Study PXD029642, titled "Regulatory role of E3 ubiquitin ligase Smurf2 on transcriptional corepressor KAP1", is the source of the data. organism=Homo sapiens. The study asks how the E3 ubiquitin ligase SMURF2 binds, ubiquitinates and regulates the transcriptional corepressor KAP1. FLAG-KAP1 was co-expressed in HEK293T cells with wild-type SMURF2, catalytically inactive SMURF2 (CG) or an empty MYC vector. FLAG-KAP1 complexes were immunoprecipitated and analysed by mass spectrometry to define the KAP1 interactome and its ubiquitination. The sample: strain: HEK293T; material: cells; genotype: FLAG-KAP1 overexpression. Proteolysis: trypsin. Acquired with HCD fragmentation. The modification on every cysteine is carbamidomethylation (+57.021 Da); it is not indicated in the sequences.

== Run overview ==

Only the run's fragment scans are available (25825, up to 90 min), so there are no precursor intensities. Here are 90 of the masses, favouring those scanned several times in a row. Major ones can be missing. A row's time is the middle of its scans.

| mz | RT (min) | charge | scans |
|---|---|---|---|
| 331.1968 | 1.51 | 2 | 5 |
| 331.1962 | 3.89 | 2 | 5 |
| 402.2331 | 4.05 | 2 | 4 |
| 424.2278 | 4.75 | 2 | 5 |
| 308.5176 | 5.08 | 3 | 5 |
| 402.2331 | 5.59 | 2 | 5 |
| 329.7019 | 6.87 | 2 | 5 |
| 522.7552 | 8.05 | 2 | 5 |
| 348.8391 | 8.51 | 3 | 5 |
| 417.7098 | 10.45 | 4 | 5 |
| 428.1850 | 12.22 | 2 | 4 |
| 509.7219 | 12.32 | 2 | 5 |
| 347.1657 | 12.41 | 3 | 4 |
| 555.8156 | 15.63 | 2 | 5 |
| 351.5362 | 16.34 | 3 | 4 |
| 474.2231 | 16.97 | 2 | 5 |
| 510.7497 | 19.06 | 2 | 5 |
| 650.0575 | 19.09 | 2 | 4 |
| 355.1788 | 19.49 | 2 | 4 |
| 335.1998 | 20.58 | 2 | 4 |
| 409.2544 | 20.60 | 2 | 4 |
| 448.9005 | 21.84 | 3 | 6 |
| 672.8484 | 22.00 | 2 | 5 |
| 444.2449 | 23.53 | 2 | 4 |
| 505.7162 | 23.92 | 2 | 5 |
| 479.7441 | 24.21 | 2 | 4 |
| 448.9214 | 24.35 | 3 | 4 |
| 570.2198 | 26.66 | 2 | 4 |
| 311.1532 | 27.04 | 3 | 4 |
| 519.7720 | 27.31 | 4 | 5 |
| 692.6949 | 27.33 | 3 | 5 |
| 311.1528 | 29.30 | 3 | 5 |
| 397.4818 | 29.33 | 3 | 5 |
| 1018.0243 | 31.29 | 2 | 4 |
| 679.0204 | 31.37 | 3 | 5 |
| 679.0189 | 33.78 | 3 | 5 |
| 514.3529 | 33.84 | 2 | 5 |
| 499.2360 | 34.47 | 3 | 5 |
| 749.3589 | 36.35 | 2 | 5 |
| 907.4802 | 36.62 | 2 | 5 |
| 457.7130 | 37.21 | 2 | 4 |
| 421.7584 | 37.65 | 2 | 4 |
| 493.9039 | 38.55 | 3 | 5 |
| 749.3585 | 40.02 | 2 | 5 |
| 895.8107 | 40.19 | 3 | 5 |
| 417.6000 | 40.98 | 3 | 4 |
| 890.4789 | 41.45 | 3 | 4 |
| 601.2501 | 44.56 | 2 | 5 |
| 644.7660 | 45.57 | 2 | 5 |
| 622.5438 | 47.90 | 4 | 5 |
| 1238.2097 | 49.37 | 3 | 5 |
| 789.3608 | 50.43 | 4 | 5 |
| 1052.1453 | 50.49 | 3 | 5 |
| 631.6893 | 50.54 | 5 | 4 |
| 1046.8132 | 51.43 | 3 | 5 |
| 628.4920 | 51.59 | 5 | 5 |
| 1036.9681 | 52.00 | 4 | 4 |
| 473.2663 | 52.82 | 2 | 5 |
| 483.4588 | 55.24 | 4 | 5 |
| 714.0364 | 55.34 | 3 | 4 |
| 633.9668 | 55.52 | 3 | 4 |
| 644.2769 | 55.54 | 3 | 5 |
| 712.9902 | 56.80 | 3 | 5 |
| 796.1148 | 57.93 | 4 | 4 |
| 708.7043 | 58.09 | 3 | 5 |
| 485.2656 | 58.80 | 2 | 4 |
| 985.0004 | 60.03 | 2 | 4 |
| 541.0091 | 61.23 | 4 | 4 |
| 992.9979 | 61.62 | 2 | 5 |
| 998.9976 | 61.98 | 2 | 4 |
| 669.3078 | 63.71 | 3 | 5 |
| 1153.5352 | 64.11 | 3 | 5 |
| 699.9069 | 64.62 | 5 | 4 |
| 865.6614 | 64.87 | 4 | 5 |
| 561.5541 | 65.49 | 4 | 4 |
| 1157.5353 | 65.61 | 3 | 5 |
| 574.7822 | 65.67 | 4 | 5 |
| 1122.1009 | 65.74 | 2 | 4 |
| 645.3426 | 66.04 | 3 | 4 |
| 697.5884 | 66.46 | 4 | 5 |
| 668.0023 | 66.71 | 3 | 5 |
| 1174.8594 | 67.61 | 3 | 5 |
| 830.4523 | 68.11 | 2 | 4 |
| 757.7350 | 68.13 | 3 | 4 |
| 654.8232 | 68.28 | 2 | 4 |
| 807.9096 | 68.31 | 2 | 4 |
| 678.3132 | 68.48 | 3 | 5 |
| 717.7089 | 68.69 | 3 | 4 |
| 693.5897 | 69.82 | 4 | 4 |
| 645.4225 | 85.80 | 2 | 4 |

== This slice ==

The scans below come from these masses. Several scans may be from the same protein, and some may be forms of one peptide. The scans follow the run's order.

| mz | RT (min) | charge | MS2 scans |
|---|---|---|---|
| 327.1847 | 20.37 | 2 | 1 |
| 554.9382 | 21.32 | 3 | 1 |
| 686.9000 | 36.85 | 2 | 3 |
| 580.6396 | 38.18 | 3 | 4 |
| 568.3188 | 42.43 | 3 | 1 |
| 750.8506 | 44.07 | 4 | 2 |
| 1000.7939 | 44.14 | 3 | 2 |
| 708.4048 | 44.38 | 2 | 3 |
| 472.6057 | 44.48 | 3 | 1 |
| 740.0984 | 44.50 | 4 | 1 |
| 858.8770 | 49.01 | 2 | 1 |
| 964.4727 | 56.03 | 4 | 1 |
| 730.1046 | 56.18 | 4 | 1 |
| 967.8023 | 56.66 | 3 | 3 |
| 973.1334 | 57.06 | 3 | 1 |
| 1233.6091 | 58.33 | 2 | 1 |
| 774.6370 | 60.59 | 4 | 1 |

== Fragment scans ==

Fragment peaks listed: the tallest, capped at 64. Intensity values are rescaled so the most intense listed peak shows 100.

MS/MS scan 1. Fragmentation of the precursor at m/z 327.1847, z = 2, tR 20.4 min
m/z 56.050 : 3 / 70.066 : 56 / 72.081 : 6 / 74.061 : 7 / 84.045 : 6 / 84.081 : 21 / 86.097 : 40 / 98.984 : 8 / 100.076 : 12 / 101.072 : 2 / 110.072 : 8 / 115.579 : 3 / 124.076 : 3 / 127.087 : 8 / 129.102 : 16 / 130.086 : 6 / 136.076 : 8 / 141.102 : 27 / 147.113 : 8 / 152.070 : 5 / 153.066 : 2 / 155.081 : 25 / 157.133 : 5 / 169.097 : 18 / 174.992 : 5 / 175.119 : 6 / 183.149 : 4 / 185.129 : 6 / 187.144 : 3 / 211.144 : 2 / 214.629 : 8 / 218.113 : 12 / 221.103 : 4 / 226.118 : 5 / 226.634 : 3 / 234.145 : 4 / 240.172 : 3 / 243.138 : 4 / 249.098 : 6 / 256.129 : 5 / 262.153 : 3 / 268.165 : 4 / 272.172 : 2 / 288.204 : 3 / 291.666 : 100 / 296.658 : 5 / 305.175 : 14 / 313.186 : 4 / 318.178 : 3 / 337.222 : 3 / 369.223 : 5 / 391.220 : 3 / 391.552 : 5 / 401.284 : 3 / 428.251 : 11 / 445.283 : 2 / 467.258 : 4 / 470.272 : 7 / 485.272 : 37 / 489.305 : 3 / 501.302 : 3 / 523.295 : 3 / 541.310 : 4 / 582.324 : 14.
Peak assignments: P immonium = 70.066 | L/I immonium = 86.097 | a2 = 101.072 | y2-H2O = 155.081 | b4 = 313.186 | p-H2O^2+ = 318.178 | y7 = 582.324
Suggested sequence: AGALAPPG
Confidence: unlikely, 25%
Other contenders: something unlisted (likely, 75%)

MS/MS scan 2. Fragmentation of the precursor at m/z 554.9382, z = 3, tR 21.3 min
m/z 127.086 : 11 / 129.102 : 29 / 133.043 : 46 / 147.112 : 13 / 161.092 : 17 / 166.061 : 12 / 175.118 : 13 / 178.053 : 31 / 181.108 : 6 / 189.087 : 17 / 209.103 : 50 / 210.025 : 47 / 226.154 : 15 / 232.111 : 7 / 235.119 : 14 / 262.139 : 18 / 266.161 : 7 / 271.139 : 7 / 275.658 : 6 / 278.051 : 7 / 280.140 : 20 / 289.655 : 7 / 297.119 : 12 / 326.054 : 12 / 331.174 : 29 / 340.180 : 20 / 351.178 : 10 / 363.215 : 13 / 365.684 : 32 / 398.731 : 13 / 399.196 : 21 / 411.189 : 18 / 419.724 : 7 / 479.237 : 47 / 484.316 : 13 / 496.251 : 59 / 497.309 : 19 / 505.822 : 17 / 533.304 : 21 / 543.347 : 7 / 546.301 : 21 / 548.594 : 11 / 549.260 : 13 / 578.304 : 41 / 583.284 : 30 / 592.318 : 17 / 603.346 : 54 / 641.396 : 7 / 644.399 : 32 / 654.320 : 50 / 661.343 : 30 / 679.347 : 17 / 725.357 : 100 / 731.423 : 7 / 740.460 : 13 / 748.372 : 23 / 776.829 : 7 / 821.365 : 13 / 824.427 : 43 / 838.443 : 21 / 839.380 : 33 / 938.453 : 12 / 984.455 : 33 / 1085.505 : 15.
Peak assignments: C(cam) immonium = 133.043 | a2 = 181.108 | b2 = 209.103 | int PH = 235.119 | y2 = 262.139 | int HK = 266.161 | int AAQ = 271.139 | b3 = 280.140 | b6^2+ = 289.655 | b7-H2O^2+ = 331.174 | b7^2+ = 340.180 | b4 = 351.178 | int PHK = 363.215 | y3 = 399.196 | b8-H2O^2+ = 411.189 | b5 = 479.237 | y4 = 496.251 | p-NH3^3+ = 549.260 | b6 = 578.304 | y5 = 583.284 | y6 = 654.320 | b7-H2O = 661.343 | b7 = 679.347 | y7 = 725.357 | b8-H2O = 821.365 | y8 = 824.427 | b8 = 839.380 | b9 = 938.453 | y9 = 984.455 | y10 = 1085.505
Suggested sequence: AHAAQVTCVAASPHKD
Confidence: confident, 99%

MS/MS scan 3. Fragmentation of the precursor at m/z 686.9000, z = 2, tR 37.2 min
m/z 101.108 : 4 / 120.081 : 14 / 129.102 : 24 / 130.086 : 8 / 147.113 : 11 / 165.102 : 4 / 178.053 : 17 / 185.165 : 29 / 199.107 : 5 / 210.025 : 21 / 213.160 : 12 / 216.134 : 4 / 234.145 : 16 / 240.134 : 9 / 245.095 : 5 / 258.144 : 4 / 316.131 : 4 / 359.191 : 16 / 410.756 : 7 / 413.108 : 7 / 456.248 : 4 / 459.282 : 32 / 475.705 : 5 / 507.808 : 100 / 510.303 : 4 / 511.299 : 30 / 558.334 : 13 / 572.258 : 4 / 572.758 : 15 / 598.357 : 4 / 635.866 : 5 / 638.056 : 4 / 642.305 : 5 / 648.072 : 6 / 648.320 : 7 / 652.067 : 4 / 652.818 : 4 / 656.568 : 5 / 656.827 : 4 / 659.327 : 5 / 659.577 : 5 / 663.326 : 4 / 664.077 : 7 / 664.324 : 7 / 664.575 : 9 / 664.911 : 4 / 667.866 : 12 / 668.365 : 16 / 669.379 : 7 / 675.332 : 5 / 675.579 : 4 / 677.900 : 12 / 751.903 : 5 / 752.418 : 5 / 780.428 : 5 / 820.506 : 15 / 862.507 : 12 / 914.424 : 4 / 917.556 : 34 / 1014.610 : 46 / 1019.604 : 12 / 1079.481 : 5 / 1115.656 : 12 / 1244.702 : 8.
Peak assignments: a1 = 101.108 | int LV-CO = 185.165 | int TP = 199.107 | int LV = 213.160 | b2-H2O = 240.134 | b2 = 258.144 | b3 = 359.191 | y8^2+ = 410.756 | b4 = 456.248 | y9^2+ = 459.282 | y10^2+ = 507.808 | y5 = 511.299 | y11^2+ = 558.334 | p-H2O^2+ = 677.900 | y8 = 820.506 | b8 = 862.507 | y9 = 917.556 | y10 = 1014.610 | y11 = 1115.656 | y12 = 1244.702
Suggested sequence: KETPPPLVPPAAR
Confidence: confident, 99%

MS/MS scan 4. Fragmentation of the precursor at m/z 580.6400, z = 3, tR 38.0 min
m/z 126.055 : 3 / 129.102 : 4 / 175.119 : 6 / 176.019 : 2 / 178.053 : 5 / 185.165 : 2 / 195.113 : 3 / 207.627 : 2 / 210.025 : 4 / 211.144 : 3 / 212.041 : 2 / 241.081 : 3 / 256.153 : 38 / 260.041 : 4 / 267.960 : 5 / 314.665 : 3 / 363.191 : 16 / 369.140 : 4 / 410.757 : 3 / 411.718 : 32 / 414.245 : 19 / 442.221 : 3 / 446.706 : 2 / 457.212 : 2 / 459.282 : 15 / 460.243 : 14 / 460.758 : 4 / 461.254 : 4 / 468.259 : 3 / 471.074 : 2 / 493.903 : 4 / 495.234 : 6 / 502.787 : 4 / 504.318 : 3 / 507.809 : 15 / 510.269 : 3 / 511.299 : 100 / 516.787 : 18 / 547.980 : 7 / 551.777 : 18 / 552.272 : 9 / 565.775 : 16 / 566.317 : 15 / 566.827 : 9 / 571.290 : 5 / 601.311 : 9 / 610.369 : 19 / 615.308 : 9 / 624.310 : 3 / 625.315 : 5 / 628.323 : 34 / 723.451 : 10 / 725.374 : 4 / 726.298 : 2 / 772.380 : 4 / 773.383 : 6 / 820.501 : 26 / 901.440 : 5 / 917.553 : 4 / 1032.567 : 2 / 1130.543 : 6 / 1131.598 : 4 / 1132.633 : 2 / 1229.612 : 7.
Against scan 3, the neutral mass is about 367.11 Da heavier. Recurring here: that scan's y5, y8, y8^2+, y9, y9^2+ and y10^2+. Shifted by that mass: scan 3's b3 to 726.298 (b5 here), b8 to 1229.612 (b10 here).
Peak assignments: y1 = 175.119 | int PP = 195.113 | y4^2+ = 207.627 | int PL = 211.144 | y5^2+ = 256.153 | b5-H3PO4^2+ = 314.665 | b6-H3PO4^2+ = 363.191 | y8^2+ = 410.757 | b7-H3PO4^2+ = 411.718 | y4 = 414.245 | y9^2+ = 459.282 | b8-H3PO4^2+ = 460.243 | int PPPLV = 504.318 | y10^2+ = 507.809 | y5 = 511.299 | b9-H3PO4^2+ = 516.787 | p-H3PO4^3+ = 547.980 | b9^2+ = 565.775 | b10-H3PO4^2+ = 566.317 | y6 = 610.369 | b10^2+ = 615.308 | b5-H3PO4 = 628.323 | y7 = 723.451 | b6-H3PO4 = 725.374 | b5 = 726.298 | y8 = 820.501 | y9 = 917.553 | b9-H3PO4 = 1032.567 | b9 = 1130.543 | b10 = 1229.612
Suggested sequence: MRKET(ph)PPPLVPPAAR
Confidence: probable, 90%

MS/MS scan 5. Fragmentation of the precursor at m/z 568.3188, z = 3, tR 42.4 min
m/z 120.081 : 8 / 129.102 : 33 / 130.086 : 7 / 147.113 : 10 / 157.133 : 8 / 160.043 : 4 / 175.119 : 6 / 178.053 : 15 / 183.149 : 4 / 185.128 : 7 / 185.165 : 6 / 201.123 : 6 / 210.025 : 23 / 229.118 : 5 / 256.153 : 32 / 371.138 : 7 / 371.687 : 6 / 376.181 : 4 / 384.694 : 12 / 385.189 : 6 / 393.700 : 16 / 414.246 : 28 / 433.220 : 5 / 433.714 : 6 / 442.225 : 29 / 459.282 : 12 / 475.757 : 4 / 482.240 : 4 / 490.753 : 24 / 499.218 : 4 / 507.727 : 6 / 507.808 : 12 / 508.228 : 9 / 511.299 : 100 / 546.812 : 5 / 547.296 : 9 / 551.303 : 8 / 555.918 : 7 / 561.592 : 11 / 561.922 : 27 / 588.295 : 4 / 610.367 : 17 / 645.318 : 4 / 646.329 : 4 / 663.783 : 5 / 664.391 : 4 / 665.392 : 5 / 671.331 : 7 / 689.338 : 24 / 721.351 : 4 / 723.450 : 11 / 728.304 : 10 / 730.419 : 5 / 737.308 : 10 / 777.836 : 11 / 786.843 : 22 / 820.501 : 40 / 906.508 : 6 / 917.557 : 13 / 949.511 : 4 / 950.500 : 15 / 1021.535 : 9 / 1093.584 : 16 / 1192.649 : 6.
Against scan 4, this peptide measures about 36.96 Da lighter. Shared peaks include that scan's y5, y5^2+, y6, y7, y8, y9, y9^2+ and y10^2+. Shifted by that mass, divided by the ion's charge: scan 4's b5 to 689.338, b9 to 1093.584, b9^2+ to 547.296, b10 to 1192.649.
Peak assignments: y1 = 175.119 | y5^2+ = 256.153 | b6-H2O^2+ = 384.694 | b6-NH3^2+ = 385.189 | b6^2+ = 393.700 | y4 = 414.246 | b7-H2O^2+ = 433.220 | b7-NH3^2+ = 433.714 | b7^2+ = 442.225 | y9^2+ = 459.282 | b8-NH3^2+ = 482.240 | b8^2+ = 490.753 | y10^2+ = 507.808 | y5 = 511.299 | b9^2+ = 547.296 | b4 = 588.295 | y6 = 610.367 | b5-H2O = 671.331 | b5 = 689.338 | y7 = 723.450 | y8 = 820.501 | y9 = 917.557 | b9 = 1093.584 | b10 = 1192.649
Suggested sequence: (carb)-MRKETPPPLVPPAAR
Confidence: likely, 65%
Other contenders: MRK(carb)ETPPPLVPPAAR (unlikely, 20%); something unlisted (unlikely, 15%)
Same sequence; the site is what is uncertain.

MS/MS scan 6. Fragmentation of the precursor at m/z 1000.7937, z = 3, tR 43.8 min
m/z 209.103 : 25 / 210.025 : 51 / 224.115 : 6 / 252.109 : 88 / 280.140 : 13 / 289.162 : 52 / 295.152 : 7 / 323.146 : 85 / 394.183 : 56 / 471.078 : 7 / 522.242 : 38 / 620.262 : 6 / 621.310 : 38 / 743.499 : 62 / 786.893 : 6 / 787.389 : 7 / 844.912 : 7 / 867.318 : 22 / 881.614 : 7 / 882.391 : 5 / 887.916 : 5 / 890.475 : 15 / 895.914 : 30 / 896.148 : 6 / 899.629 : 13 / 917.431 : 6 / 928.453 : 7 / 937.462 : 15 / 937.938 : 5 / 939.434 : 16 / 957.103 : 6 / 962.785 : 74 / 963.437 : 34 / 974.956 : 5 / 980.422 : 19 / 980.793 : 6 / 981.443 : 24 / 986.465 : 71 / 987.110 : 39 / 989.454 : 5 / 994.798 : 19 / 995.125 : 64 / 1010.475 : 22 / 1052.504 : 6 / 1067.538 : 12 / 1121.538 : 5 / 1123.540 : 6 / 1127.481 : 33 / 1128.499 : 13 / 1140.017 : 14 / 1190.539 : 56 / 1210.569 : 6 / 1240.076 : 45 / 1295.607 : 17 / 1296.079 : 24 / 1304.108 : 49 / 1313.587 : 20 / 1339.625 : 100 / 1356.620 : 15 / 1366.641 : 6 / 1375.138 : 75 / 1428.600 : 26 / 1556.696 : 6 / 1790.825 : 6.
Peak assignments: int HA = 209.103 | a2 = 224.115 | b2 = 252.109 | int HAA = 280.140 | y2 = 289.162 | a3 = 295.152 | b3 = 323.146 | b4 = 394.183 | b5 = 522.242 | y5 = 620.262 | b6 = 621.310 | b15^2+ = 786.893 | b15^2+ isotope = 787.389 | y7 = 867.318 | b8 = 882.391 | b17^2+ = 887.916 | y15^2+ = 895.914 | b18-H2O^2+ = 928.453 | b18^2+ = 937.462 | y16^2+ = 939.434 | y26^3+ = 962.785 | b9-H2O = 963.437 | y17^2+ = 974.956 | y8 = 980.422 | b9 = 981.443 | p-H2O^3+ = 994.798 | p-NH3^3+ = 995.125 | y18^2+ = 1010.475 | b10 = 1052.504 | b20^2+ = 1067.538 | b11 = 1123.540 | y9 = 1127.481 | y20^2+ = 1140.017 | y21^2+ = 1190.539 | b12 = 1210.569 | y22^2+ = 1240.076 | y23-NH3^2+ = 1295.607 | y23^2+ = 1304.108 | y11 = 1313.587 | y24^2+ = 1339.625 | b25^2+ = 1356.620 | y25-NH3^2+ = 1366.641 | y25^2+ = 1375.138 | y12 = 1428.600 | y13 = 1556.696 | y15 = 1790.825
Suggested sequence: (carb)-AHAAQVTCVAASPHKDSVFLSCSEDNR
Confidence: probable, 85%
Other contenders: something unlisted (unlikely, 15%)

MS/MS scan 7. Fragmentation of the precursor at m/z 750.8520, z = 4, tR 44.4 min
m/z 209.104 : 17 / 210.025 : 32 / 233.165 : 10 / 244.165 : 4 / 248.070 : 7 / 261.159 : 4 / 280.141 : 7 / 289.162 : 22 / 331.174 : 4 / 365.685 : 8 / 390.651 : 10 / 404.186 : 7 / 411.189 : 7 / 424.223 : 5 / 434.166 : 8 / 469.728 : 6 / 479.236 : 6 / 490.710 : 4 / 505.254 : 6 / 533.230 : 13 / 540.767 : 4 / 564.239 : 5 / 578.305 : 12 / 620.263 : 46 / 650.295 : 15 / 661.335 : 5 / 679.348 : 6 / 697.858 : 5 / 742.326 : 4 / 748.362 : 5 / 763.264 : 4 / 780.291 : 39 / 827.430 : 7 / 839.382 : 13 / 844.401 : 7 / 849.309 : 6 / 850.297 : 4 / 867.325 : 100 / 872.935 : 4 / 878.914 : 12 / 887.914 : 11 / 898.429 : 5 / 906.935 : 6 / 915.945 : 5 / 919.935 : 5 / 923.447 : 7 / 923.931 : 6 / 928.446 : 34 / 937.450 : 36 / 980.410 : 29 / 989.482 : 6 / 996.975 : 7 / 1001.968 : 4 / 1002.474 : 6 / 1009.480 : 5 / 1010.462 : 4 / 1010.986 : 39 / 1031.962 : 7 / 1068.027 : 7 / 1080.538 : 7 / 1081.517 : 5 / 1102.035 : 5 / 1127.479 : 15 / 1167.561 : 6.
The same neutral mass as scan 6, in a different charge state. A modification may sit on another residue here, which would move the fragments between the two sites. The peaks in common include that scan's b17^2+, b18^2+, y2, y5, y7, y8 and y9.
Peak assignments: b2 = 209.104 | int FL-CO = 233.165 | int SC = 248.070 | int FL = 261.159 | b3 = 280.141 | y2 = 289.162 | b7-H2O^2+ = 331.174 | y6^2+ = 390.651 | y3 = 404.186 | b8-H2O^2+ = 411.189 | y7^2+ = 434.166 | b9^2+ = 469.728 | b5 = 479.236 | y8^2+ = 490.710 | b10^2+ = 505.254 | y4 = 533.230 | b11^2+ = 540.767 | y9^2+ = 564.239 | b6 = 578.305 | y5 = 620.263 | b7-H2O = 661.335 | b7 = 679.348 | y6-NH3 = 763.264 | y6 = 780.291 | b8 = 839.382 | b16^2+ = 844.401 | y7-H2O = 849.309 | y7-NH3 = 850.297 | y7 = 867.325 | b17-H2O^2+ = 878.914 | b17^2+ = 887.914 | b18-H2O^2+ = 928.446 | b18^2+ = 937.450 | y8 = 980.410 | b19-H2O^2+ = 1001.968 | b19-NH3^2+ = 1002.474 | b10 = 1009.480 | b19^2+ = 1010.986 | y18^2+ = 1031.962 | b11 = 1080.538 | b21-H2O^2+ = 1102.035 | y9 = 1127.479 | b12 = 1167.561
Suggested sequence: AHAAQVTCVAASPHK(carb)DSVFLSCSEDNR
Confidence: probable, 90%

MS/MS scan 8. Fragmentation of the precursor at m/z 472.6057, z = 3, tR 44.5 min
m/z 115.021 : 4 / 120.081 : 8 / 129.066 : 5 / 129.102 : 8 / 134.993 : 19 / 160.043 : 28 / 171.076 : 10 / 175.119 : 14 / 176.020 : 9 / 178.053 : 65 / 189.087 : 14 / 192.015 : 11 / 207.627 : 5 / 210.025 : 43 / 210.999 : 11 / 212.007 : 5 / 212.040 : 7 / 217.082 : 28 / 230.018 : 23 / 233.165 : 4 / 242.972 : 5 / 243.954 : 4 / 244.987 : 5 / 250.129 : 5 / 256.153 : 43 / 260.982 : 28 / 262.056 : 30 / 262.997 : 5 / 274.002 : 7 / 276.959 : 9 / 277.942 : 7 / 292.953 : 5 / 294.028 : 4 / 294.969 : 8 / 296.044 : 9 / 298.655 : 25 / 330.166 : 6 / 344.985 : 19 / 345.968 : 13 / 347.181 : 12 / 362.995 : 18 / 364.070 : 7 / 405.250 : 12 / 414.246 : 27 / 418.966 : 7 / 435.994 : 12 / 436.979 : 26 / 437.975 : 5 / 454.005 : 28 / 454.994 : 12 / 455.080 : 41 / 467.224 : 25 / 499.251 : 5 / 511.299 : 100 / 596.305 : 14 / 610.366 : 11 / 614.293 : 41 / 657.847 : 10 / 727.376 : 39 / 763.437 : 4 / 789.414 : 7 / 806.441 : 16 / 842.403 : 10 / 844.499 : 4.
Peak assignments: -
Suggested sequence: unassigned

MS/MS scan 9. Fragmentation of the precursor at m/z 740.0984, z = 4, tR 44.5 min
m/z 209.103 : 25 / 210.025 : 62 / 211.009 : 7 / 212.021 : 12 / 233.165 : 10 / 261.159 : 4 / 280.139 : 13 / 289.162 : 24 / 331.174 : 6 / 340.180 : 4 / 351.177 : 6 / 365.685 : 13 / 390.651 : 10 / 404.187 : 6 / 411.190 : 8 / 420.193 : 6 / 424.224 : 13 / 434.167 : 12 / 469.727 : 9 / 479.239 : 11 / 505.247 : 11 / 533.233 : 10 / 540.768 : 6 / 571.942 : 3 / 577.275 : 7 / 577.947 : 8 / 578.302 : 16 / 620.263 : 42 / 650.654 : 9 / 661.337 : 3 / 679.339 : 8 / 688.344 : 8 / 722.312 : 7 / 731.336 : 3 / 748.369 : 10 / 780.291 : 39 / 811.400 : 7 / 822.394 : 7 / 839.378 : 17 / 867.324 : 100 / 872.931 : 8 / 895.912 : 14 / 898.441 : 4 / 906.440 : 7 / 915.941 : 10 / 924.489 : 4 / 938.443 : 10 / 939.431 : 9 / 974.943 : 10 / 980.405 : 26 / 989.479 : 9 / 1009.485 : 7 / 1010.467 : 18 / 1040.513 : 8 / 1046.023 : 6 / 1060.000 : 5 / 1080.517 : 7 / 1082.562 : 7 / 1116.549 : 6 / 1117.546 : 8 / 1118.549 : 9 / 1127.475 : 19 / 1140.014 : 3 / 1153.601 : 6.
Compared with scan 6, this peptide measures about 42.99 Da lighter. Shared peaks include that scan's y7, y8, y9, y15^2+, y16^2+, y17^2+, y18^2+ and y20^2+. Moved by the same mass, divided by the ion's charge: that scan's b5 to 479.239, b6 to 578.302, b8 to 839.378, b9 to 938.443, b20^2+ to 1046.023.
Peak assignments: b2 = 209.103 | int FL-CO = 233.165 | int FL = 261.159 | b3 = 280.139 | y2 = 289.162 | b7-H2O^2+ = 331.174 | b7^2+ = 340.180 | b4 = 351.177 | y6^2+ = 390.651 | y3 = 404.187 | b8-H2O^2+ = 411.190 | b8^2+ = 420.193 | y7^2+ = 434.167 | b9^2+ = 469.727 | b5 = 479.239 | b10^2+ = 505.247 | y4 = 533.233 | b11^2+ = 540.768 | b17^3+ = 577.947 | b6 = 578.302 | y5 = 620.263 | b7-H2O = 661.337 | b7 = 679.339 | y6 = 780.291 | b8 = 839.378 | y7 = 867.324 | y15^2+ = 895.912 | b18^2+ = 915.941 | b9 = 938.443 | y16^2+ = 939.431 | y17^2+ = 974.943 | y8 = 980.405 | b19^2+ = 989.479 | b10 = 1009.485 | y18^2+ = 1010.467 | b20^2+ = 1046.023 | y19^2+ = 1060.000 | b11 = 1080.517 | y9 = 1127.475 | y20^2+ = 1140.014
Suggested sequence: AHAAQVTCVAASPHKDSVFLSCSEDNR
Confidence: confident, 99%

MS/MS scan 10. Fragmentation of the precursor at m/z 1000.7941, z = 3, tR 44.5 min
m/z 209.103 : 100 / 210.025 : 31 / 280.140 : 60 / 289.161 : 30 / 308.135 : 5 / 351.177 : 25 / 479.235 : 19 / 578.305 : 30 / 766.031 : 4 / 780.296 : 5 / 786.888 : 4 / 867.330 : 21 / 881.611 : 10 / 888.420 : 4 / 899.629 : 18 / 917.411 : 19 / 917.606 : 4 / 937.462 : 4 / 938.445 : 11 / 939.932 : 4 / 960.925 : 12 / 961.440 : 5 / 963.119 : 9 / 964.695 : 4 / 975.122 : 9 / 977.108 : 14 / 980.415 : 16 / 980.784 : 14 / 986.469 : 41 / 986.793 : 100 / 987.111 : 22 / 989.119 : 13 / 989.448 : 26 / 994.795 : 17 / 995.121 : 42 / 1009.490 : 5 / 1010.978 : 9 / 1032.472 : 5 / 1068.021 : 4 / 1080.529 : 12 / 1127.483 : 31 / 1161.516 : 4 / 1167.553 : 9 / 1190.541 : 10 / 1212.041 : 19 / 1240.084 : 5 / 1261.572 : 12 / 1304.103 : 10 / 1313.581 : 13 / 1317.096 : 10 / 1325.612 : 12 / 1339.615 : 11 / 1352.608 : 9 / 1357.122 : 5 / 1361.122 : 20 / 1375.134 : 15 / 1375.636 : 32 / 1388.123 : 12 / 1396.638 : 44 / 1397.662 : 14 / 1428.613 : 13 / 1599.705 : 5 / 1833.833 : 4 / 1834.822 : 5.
The same precursor as scan 6. A modification may sit on another residue here, which would move the fragments between the two sites. Recurring here: scan 6's b15^2+, b18^2+, y2, y7, y8, y9, y11 and y12.
Peak assignments: b2 = 209.103 | b3 = 280.140 | y2 = 289.161 | b4 = 351.177 | b5 = 479.235 | b6 = 578.305 | y6 = 780.296 | b15^2+ = 786.888 | y7 = 867.330 | y15^2+ = 917.411 | b18^2+ = 937.462 | b9 = 938.445 | y16^2+ = 960.925 | y8 = 980.415 | p-H2O^3+ = 994.795 | p-NH3^3+ = 995.121 | b10 = 1009.490 | b19^2+ = 1010.978 | b11 = 1080.529 | y9 = 1127.483 | y20^2+ = 1161.516 | b12 = 1167.553 | y21^2+ = 1212.041 | y22^2+ = 1261.572 | y11 = 1313.581 | y23-NH3^2+ = 1317.096 | y23^2+ = 1325.612 | y24-NH3^2+ = 1352.608 | y24^2+ = 1361.122 | y25-NH3^2+ = 1388.123 | y25^2+ = 1396.638 | y12 = 1428.613 | y13 = 1599.705 | y15 = 1833.833 | y15 isotope = 1834.822
Suggested sequence: AHAAQVTCVAASPHK(carb)DSVFLSCSEDNR
Confidence: probable, 90%

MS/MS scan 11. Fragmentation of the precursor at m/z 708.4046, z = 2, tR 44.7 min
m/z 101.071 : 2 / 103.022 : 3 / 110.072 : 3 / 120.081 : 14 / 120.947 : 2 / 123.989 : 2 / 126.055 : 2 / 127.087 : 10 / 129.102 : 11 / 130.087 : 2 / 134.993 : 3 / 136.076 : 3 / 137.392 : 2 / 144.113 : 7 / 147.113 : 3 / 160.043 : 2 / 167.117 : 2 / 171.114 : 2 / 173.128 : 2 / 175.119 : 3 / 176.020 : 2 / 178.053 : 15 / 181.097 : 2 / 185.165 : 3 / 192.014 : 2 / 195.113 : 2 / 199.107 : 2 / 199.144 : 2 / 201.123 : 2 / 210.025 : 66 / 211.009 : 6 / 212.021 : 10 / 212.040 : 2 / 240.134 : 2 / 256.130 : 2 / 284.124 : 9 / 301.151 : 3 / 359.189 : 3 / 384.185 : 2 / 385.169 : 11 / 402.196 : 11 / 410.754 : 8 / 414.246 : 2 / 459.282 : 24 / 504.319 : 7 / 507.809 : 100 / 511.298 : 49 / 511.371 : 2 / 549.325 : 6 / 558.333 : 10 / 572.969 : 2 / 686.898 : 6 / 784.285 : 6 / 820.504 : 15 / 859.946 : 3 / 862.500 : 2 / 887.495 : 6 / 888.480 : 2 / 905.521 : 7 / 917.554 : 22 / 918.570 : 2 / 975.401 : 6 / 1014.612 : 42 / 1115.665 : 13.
Compared with scan 3, this peptide measures about 43.01 Da heavier. The peaks in common include that scan's y8, y8^2+, y9, y9^2+, y10, y10^2+, y11 and y11^2+. Shifted by that mass: scan 3's b2 to 301.151, b3 to 402.196.
Peak assignments: a1 = 144.113 | int PP-CO = 167.117 | int TP-CO = 171.114 | y1 = 175.119 | int TP-H2O = 181.097 | int PP = 195.113 | int TP = 199.107 | int PAA = 240.134 | b2-NH3 = 284.124 | b2 = 301.151 | b3-H2O = 384.185 | b3-NH3 = 385.169 | b3 = 402.196 | y8^2+ = 410.754 | y4 = 414.246 | y9^2+ = 459.282 | int PPPLV = 504.319 | y10^2+ = 507.809 | y5 = 511.298 | y11-H2O^2+ = 549.325 | y11^2+ = 558.333 | y8 = 820.504 | b8-H2O = 887.495 | b8-NH3 = 888.480 | y9 = 917.554 | y10 = 1014.612 | y11 = 1115.665
Suggested sequence: K(carb)ETPPPLVPPAAR
Confidence: likely, 75%
Other contenders: something unlisted (unlikely, 25%)

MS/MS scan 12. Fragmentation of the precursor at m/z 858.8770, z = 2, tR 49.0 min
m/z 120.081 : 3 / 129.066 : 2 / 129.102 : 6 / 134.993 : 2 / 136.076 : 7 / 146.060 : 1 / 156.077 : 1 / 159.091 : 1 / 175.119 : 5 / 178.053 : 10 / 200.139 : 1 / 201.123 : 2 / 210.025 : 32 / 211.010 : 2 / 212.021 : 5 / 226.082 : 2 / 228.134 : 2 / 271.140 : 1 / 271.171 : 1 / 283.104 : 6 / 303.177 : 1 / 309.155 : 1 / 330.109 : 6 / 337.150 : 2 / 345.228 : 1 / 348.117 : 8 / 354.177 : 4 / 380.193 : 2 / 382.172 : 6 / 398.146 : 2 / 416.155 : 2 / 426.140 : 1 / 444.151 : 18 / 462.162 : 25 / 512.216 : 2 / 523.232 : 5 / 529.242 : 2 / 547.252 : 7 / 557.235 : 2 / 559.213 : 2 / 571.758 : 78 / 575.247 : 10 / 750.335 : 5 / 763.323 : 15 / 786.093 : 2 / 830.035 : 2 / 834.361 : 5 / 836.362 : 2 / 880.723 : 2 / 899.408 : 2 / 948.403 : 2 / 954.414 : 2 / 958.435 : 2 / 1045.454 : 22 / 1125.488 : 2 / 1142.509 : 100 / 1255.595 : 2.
Peak assignments: W immonium = 159.091 | y1 = 175.119 | int NL-CO = 200.139 | int NL = 228.134 | int PPN = 309.155 | b2-H2O = 330.109 | b2 = 348.117 | int NAPA = 354.177 | int PPNA = 380.193 | b3-H2O = 444.151 | b3 = 462.162 | y9^2+ = 523.232 | a4 = 547.252 | b4-H2O = 557.235 | y10^2+ = 571.758 | b4 = 575.247 | y6 = 763.323 | y7 = 834.361 | y8 = 948.403 | y9 = 1045.454 | y10-NH3 = 1125.488 | y10 = 1142.509 | y11 = 1255.595
Suggested sequence: EW(diox)NLPPNAPACMER
Confidence: probable, 90%

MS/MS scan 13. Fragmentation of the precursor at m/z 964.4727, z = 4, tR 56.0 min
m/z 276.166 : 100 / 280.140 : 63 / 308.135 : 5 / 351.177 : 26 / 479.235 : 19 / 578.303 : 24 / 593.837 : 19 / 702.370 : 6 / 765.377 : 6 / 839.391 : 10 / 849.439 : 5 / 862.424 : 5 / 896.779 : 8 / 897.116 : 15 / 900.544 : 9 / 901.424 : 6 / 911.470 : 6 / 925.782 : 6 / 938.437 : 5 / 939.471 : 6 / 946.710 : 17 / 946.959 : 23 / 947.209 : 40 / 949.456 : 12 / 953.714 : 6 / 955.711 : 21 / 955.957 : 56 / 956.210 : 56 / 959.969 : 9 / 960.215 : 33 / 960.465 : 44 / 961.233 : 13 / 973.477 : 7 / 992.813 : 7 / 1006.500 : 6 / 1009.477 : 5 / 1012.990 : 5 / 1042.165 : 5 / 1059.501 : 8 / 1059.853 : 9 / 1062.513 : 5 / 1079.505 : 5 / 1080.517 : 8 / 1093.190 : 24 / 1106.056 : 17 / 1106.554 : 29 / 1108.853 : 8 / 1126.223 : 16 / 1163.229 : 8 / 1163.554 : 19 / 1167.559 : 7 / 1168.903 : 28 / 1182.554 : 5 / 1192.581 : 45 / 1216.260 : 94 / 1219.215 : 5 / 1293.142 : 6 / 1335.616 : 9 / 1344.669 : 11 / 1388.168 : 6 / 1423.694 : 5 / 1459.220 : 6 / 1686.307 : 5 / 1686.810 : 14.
Relative to scan 9, the neutral mass is about 897.50 Da heavier. Shared peaks include that scan's b3, b4, b5, b6, b8, b9, b10 and b11. Moved by the same mass, divided by the ion's charge: that scan's y15^2+ to 1344.669 (y22^2+ here), y16^2+ to 1388.168 (y23^2+ here), y17^2+ to 1423.694 (y24^2+ here), y18^2+ to 1459.220 (y25^2+ here).
Peak assignments: y2 = 276.166 | b3 = 280.140 | b4 = 351.177 | b5 = 479.235 | b6 = 578.303 | y9^2+ = 593.837 | b15^2+ = 765.377 | b8 = 839.391 | y22^3+ = 896.779 | y22^3+ isotope = 897.116 | y23^3+ = 925.782 | b9 = 938.437 | y15^2+ = 939.471 | y33^4+ = 946.710 | y33^4+ isotope = 946.959 | y33^4+ 2nd isotope = 947.209 | y24^3+ = 949.456 | p-H2O^4+ = 959.969 | p-NH3^4+ = 960.215 | p-NH3^4+ isotope = 960.465 | b10 = 1009.477 | y16^2+ = 1012.990 | y27^3+ = 1059.501 | y17^2+ = 1062.513 | b11 = 1080.517 | y28^3+ = 1093.190 | y18^2+ = 1106.056 | y18^2+ isotope = 1106.554 | y29^3+ = 1126.223 | y19^2+ = 1163.554 | b12 = 1167.559 | y30^3+ = 1168.903 | y31^3+ = 1192.581 | y32^3+ = 1216.260 | y22^2+ = 1344.669 | y23^2+ = 1388.168 | y24^2+ = 1423.694 | y25^2+ = 1459.220
Suggested sequence: AHAAQVTCVAASPHKDSVFLSCSEDNRILLWDTR
Confidence: confident, 99%

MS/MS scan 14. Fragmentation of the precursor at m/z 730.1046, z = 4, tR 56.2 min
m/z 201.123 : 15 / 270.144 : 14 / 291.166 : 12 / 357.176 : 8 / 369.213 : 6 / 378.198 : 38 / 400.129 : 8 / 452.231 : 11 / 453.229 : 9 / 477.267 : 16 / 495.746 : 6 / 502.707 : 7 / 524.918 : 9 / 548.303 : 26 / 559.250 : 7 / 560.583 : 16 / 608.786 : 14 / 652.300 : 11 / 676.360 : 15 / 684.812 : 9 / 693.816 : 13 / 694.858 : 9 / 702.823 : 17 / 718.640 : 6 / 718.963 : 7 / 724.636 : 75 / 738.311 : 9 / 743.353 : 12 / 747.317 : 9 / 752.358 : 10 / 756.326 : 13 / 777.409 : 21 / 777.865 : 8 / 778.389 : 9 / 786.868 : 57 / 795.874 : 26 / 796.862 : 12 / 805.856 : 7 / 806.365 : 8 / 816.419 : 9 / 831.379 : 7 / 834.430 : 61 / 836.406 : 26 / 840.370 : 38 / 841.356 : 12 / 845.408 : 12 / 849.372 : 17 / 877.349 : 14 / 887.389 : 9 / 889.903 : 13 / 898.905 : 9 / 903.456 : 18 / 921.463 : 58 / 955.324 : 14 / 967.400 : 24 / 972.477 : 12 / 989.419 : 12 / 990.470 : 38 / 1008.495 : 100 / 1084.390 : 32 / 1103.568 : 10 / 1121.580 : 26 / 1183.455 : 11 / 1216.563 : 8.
Peak assignments: int TV = 201.123 | y3 = 291.166 | y4 = 378.198 | y10-H2O^2+ = 452.231 | y5 = 477.267 | y11-H2O^2+ = 495.746 | y6 = 548.303 | y7 = 676.360 | b12-H2O^2+ = 747.317 | b12^2+ = 756.326 | y8 = 777.409 | b13-H2O^2+ = 796.862 | b13^2+ = 805.856 | y9-H2O = 816.419 | y9 = 834.430 | b14-H2O^2+ = 840.370 | b14^2+ = 849.372 | b15-H2O^2+ = 889.903 | b15^2+ = 898.905 | y10-H2O = 903.456 | y10 = 921.463 | y11 = 1008.495 | y12-H2O = 1103.568 | y12 = 1121.580
Suggested sequence: FCKYEH(ox)DDIVSTVSVLSSGTQAVSGSK
Confidence: likely, 65%
Other contenders: something unlisted (unlikely, 35%)

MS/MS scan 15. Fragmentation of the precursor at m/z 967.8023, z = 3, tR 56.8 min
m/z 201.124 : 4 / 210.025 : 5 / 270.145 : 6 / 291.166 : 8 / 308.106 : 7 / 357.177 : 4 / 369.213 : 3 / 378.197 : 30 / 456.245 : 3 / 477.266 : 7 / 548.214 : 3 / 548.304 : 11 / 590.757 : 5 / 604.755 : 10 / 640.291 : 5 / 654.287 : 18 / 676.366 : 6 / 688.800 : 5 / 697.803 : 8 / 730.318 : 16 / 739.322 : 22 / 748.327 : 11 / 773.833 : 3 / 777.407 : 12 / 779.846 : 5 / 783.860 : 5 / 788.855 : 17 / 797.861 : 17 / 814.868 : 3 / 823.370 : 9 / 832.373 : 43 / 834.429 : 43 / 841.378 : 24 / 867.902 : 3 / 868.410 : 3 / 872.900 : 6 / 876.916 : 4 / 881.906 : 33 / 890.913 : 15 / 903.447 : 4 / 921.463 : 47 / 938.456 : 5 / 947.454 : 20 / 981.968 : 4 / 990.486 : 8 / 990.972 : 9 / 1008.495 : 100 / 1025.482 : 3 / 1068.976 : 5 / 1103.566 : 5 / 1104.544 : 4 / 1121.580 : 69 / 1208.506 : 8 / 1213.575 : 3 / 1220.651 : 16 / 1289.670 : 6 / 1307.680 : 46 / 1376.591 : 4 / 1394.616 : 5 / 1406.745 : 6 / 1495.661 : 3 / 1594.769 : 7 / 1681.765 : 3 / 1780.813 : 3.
Peak assignments: int TV = 201.124 | y3 = 291.166 | b2 = 308.106 | y4 = 378.197 | y5 = 477.266 | b8^2+ = 548.214 | y6 = 548.304 | b9^2+ = 604.755 | b10^2+ = 654.287 | y7 = 676.366 | b11-H2O^2+ = 688.800 | b11^2+ = 697.803 | b12-H2O^2+ = 739.322 | b12^2+ = 748.327 | y8 = 777.407 | b13-H2O^2+ = 788.855 | b13^2+ = 797.861 | b14-H2O^2+ = 832.373 | y9 = 834.429 | b14^2+ = 841.378 | b15-H2O^2+ = 881.906 | b15^2+ = 890.913 | y10-H2O = 903.447 | y10 = 921.463 | b16-H2O^2+ = 938.456 | b16^2+ = 947.454 | b17-H2O^2+ = 981.968 | y11-H2O = 990.486 | b17^2+ = 990.972 | y11 = 1008.495 | b18-H2O^2+ = 1025.482 | y12-H2O = 1103.566 | y12-NH3 = 1104.544 | y12 = 1121.580 | b9 = 1208.506 | y13 = 1220.651 | y14-H2O = 1289.670 | y14 = 1307.680 | b11-H2O = 1376.591 | b11 = 1394.616 | y15 = 1406.745 | b12 = 1495.661 | b14 = 1681.765 | b15 = 1780.813
Suggested sequence: FCKYEHDDIVSTVSVLSSGTQAVSGSK
Confidence: confident, 99%

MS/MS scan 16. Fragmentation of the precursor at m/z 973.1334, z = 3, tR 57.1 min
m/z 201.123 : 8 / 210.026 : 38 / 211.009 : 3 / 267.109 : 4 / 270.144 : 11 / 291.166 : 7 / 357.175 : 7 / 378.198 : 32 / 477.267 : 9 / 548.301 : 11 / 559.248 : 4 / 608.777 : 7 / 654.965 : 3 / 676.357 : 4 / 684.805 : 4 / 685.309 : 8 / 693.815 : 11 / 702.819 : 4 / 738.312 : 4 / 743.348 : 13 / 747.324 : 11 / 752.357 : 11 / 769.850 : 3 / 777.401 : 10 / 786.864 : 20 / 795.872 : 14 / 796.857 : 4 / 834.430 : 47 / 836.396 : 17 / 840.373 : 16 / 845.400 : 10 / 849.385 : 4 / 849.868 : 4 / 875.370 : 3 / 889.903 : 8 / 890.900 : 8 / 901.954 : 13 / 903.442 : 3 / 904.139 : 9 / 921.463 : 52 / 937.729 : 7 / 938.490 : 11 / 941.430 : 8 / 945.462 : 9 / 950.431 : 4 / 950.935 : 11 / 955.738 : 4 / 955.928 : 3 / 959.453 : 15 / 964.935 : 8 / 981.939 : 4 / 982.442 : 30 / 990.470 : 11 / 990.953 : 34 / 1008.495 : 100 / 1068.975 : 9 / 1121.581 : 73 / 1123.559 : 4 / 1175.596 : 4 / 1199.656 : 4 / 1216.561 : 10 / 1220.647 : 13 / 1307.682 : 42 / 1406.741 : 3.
Peak assignments: int TV = 201.123 | y3 = 291.166 | y4 = 378.198 | y5 = 477.267 | y6 = 548.301 | y7 = 676.357 | b12-H2O^2+ = 747.324 | y8 = 777.401 | b13-H2O^2+ = 796.857 | y9 = 834.430 | b14-H2O^2+ = 840.373 | b14^2+ = 849.385 | b15-H2O^2+ = 889.903 | y10 = 921.463 | y11 = 1008.495 | y12 = 1121.581 | y13 = 1220.647 | y14 = 1307.682 | y15 = 1406.741
Suggested sequence: FCKYEH(ox)DDIVSTVSVLSSGTQAVSGSK
Confidence: unlikely, 35%
Other contenders: something unlisted (likely, 65%)

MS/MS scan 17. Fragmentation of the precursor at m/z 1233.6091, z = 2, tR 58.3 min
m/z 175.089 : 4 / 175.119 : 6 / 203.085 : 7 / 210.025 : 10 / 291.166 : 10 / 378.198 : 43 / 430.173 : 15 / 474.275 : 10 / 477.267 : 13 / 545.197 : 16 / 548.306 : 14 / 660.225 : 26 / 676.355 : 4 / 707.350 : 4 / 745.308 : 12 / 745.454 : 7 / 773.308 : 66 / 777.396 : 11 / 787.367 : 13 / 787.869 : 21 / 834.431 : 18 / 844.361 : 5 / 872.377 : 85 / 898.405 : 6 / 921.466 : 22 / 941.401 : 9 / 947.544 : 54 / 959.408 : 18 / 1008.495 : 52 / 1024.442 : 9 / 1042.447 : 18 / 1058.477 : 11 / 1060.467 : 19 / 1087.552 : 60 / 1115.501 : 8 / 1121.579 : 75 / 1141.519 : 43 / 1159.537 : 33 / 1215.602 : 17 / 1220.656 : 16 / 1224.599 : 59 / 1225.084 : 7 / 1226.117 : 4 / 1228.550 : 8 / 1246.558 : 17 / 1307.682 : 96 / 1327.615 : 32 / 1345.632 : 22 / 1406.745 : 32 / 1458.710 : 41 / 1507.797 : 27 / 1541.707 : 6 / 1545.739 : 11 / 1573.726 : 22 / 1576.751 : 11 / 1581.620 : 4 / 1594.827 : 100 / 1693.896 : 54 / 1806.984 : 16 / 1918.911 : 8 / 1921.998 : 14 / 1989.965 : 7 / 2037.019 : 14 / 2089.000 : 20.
Relative to scan 15, this peptide measures about 435.18 Da lighter. Recurring here: scan 15's y7, y9, y10, y11, y12, y13, y14 and y15. Moved by the same mass: scan 15's b9 to 773.308 (b6 here), b12 to 1060.467 (b9 here), b14 to 1246.558 (b11 here), b15 to 1345.632 (b12 here).
Peak assignments: y3 = 291.166 | y4 = 378.198 | b3 = 430.173 | y5 = 477.267 | b4 = 545.197 | y6 = 548.306 | b5 = 660.225 | y7 = 676.355 | b6 = 773.308 | y9 = 834.431 | b7 = 872.377 | y10 = 921.466 | b8-H2O = 941.401 | b8 = 959.408 | y11 = 1008.495 | b9-H2O = 1042.447 | b9 = 1060.467 | y22^2+ = 1087.552 | y12 = 1121.579 | b10-H2O = 1141.519 | b10 = 1159.537 | y13 = 1220.656 | p-H2O^2+ = 1224.599 | p-NH3^2+ = 1225.084 | b11-H2O = 1228.550 | b11 = 1246.558 | y14 = 1307.682 | b12-H2O = 1327.615 | b12 = 1345.632 | y15 = 1406.745 | b13 = 1458.710 | y16 = 1507.797 | b14 = 1545.739 | y17 = 1594.827 | y18 = 1693.896 | y19 = 1806.984 | b18 = 1918.911 | y20 = 1921.998 | b19 = 1989.965 | y21 = 2037.019 | b20 = 2089.000
Suggested sequence: YEHDDIVSTVSVLSSGTQAVSGSK
Confidence: confident, 99%

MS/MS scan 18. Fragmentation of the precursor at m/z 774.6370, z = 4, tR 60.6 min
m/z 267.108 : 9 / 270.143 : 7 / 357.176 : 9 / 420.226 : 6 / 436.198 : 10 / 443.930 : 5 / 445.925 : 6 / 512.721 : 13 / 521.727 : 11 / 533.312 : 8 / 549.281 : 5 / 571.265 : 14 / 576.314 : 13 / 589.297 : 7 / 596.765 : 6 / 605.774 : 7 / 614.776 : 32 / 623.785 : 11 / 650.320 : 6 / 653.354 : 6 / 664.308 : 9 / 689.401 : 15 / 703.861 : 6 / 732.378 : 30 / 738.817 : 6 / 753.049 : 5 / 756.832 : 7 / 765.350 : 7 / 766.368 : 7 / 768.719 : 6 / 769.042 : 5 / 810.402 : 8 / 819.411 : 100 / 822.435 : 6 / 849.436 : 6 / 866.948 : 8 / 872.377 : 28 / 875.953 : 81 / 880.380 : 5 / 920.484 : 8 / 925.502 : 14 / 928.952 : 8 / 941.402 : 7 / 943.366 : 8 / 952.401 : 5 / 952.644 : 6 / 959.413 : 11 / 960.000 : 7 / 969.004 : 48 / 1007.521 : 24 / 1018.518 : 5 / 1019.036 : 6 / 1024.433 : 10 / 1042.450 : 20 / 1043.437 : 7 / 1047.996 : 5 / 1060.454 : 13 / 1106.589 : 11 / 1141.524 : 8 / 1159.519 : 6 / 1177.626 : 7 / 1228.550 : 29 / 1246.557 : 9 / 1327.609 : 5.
Against scan 17, this peptide measures about 629.32 Da heavier. Shared peaks include scan 17's b7, b8, b9, b10 and b11. Moved by the same mass: scan 17's y3 to 920.484 (y8 here), y4 to 1007.521 (y9 here), y5 to 1106.589 (y10 here), y6 to 1177.626 (y11 here).
Peak assignments: int EH = 267.108 | y3 = 420.226 | b9-H2O^2+ = 521.727 | y4 = 533.312 | b10-H2O^2+ = 571.265 | b11-H2O^2+ = 614.776 | b11^2+ = 623.785 | y12^2+ = 653.354 | b12-H2O^2+ = 664.308 | y13^2+ = 703.861 | y14^2+ = 732.378 | y16-H2O^2+ = 810.402 | y16^2+ = 819.411 | y17-H2O^2+ = 866.948 | b7 = 872.377 | y17^2+ = 875.953 | y8 = 920.484 | y18^2+ = 925.502 | b8-H2O = 941.402 | b8 = 959.413 | y19-H2O^2+ = 960.000 | y19^2+ = 969.004 | y9 = 1007.521 | b9-H2O = 1042.450 | b9 = 1060.454 | y10 = 1106.589 | b10-H2O = 1141.524 | b10 = 1159.519 | y11 = 1177.626 | b11-H2O = 1228.550 | b11 = 1246.557 | b12-H2O = 1327.609
Suggested sequence: YEHDDIVSTVSVLSSGTQAVSGSKDICIK
Confidence: confident, 99%

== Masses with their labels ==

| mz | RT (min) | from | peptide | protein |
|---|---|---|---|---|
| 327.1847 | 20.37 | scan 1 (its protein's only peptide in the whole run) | AGALAPPG (only a guess) | PHYHD1, if the peptide is right (rests on one peptide) |
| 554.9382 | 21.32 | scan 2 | AHAAQVTCVAASPHKD | WDR77 |
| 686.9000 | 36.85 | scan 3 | KETPPPLVPPAAR | WDR77 |
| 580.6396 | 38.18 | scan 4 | MRKET(ph)PPPLVPPAAR | WDR77 |
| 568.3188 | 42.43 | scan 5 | (carb)-MRKETPPPLVPPAAR (site uncertain) | WDR77 |
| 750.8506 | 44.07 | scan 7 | AHAAQVTCVAASPHK(carb)DSVFLSCSEDNR | WDR77 |
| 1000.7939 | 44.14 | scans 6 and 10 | AHAAQVTCVAASPHK(carb)DSVFLSCSEDNR | WDR77 |
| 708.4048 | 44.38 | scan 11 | K(carb)ETPPPLVPPAAR (uncertain) | WDR77, if the peptide is right |
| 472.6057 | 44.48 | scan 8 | no label | - |
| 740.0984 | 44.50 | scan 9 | AHAAQVTCVAASPHKDSVFLSCSEDNR | WDR77 |
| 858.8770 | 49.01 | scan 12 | EW(diox)NLPPNAPACMER | WDR77 |
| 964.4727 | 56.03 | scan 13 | AHAAQVTCVAASPHKDSVFLSCSEDNRILLWDTR | WDR77 |
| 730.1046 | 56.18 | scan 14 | FCKYEH(ox)DDIVSTVSVLSSGTQAVSGSK (uncertain) | WDR77, if the peptide is right |
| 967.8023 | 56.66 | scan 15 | FCKYEHDDIVSTVSVLSSGTQAVSGSK | WDR77 |
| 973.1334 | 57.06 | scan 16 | FCKYEH(ox)DDIVSTVSVLSSGTQAVSGSK (only a guess) | WDR77, if the peptide is right |
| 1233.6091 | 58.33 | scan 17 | YEHDDIVSTVSVLSSGTQAVSGSK | WDR77 |
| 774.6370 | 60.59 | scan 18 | YEHDDIVSTVSVLSSGTQAVSGSKDICIK | WDR77 |

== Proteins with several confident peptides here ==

- Scans 2, 3, 4, 5, 6, 7, 9, 10, 12, 13, 15, 17 and 18: 9 peptides of Methylosome protein WDR77 (WDR77, Q9BQA1). These scans cover residues 1-29, 119-150 and 165-198 of its 342 residues. Scans 11, 14 and 16 may belong here too.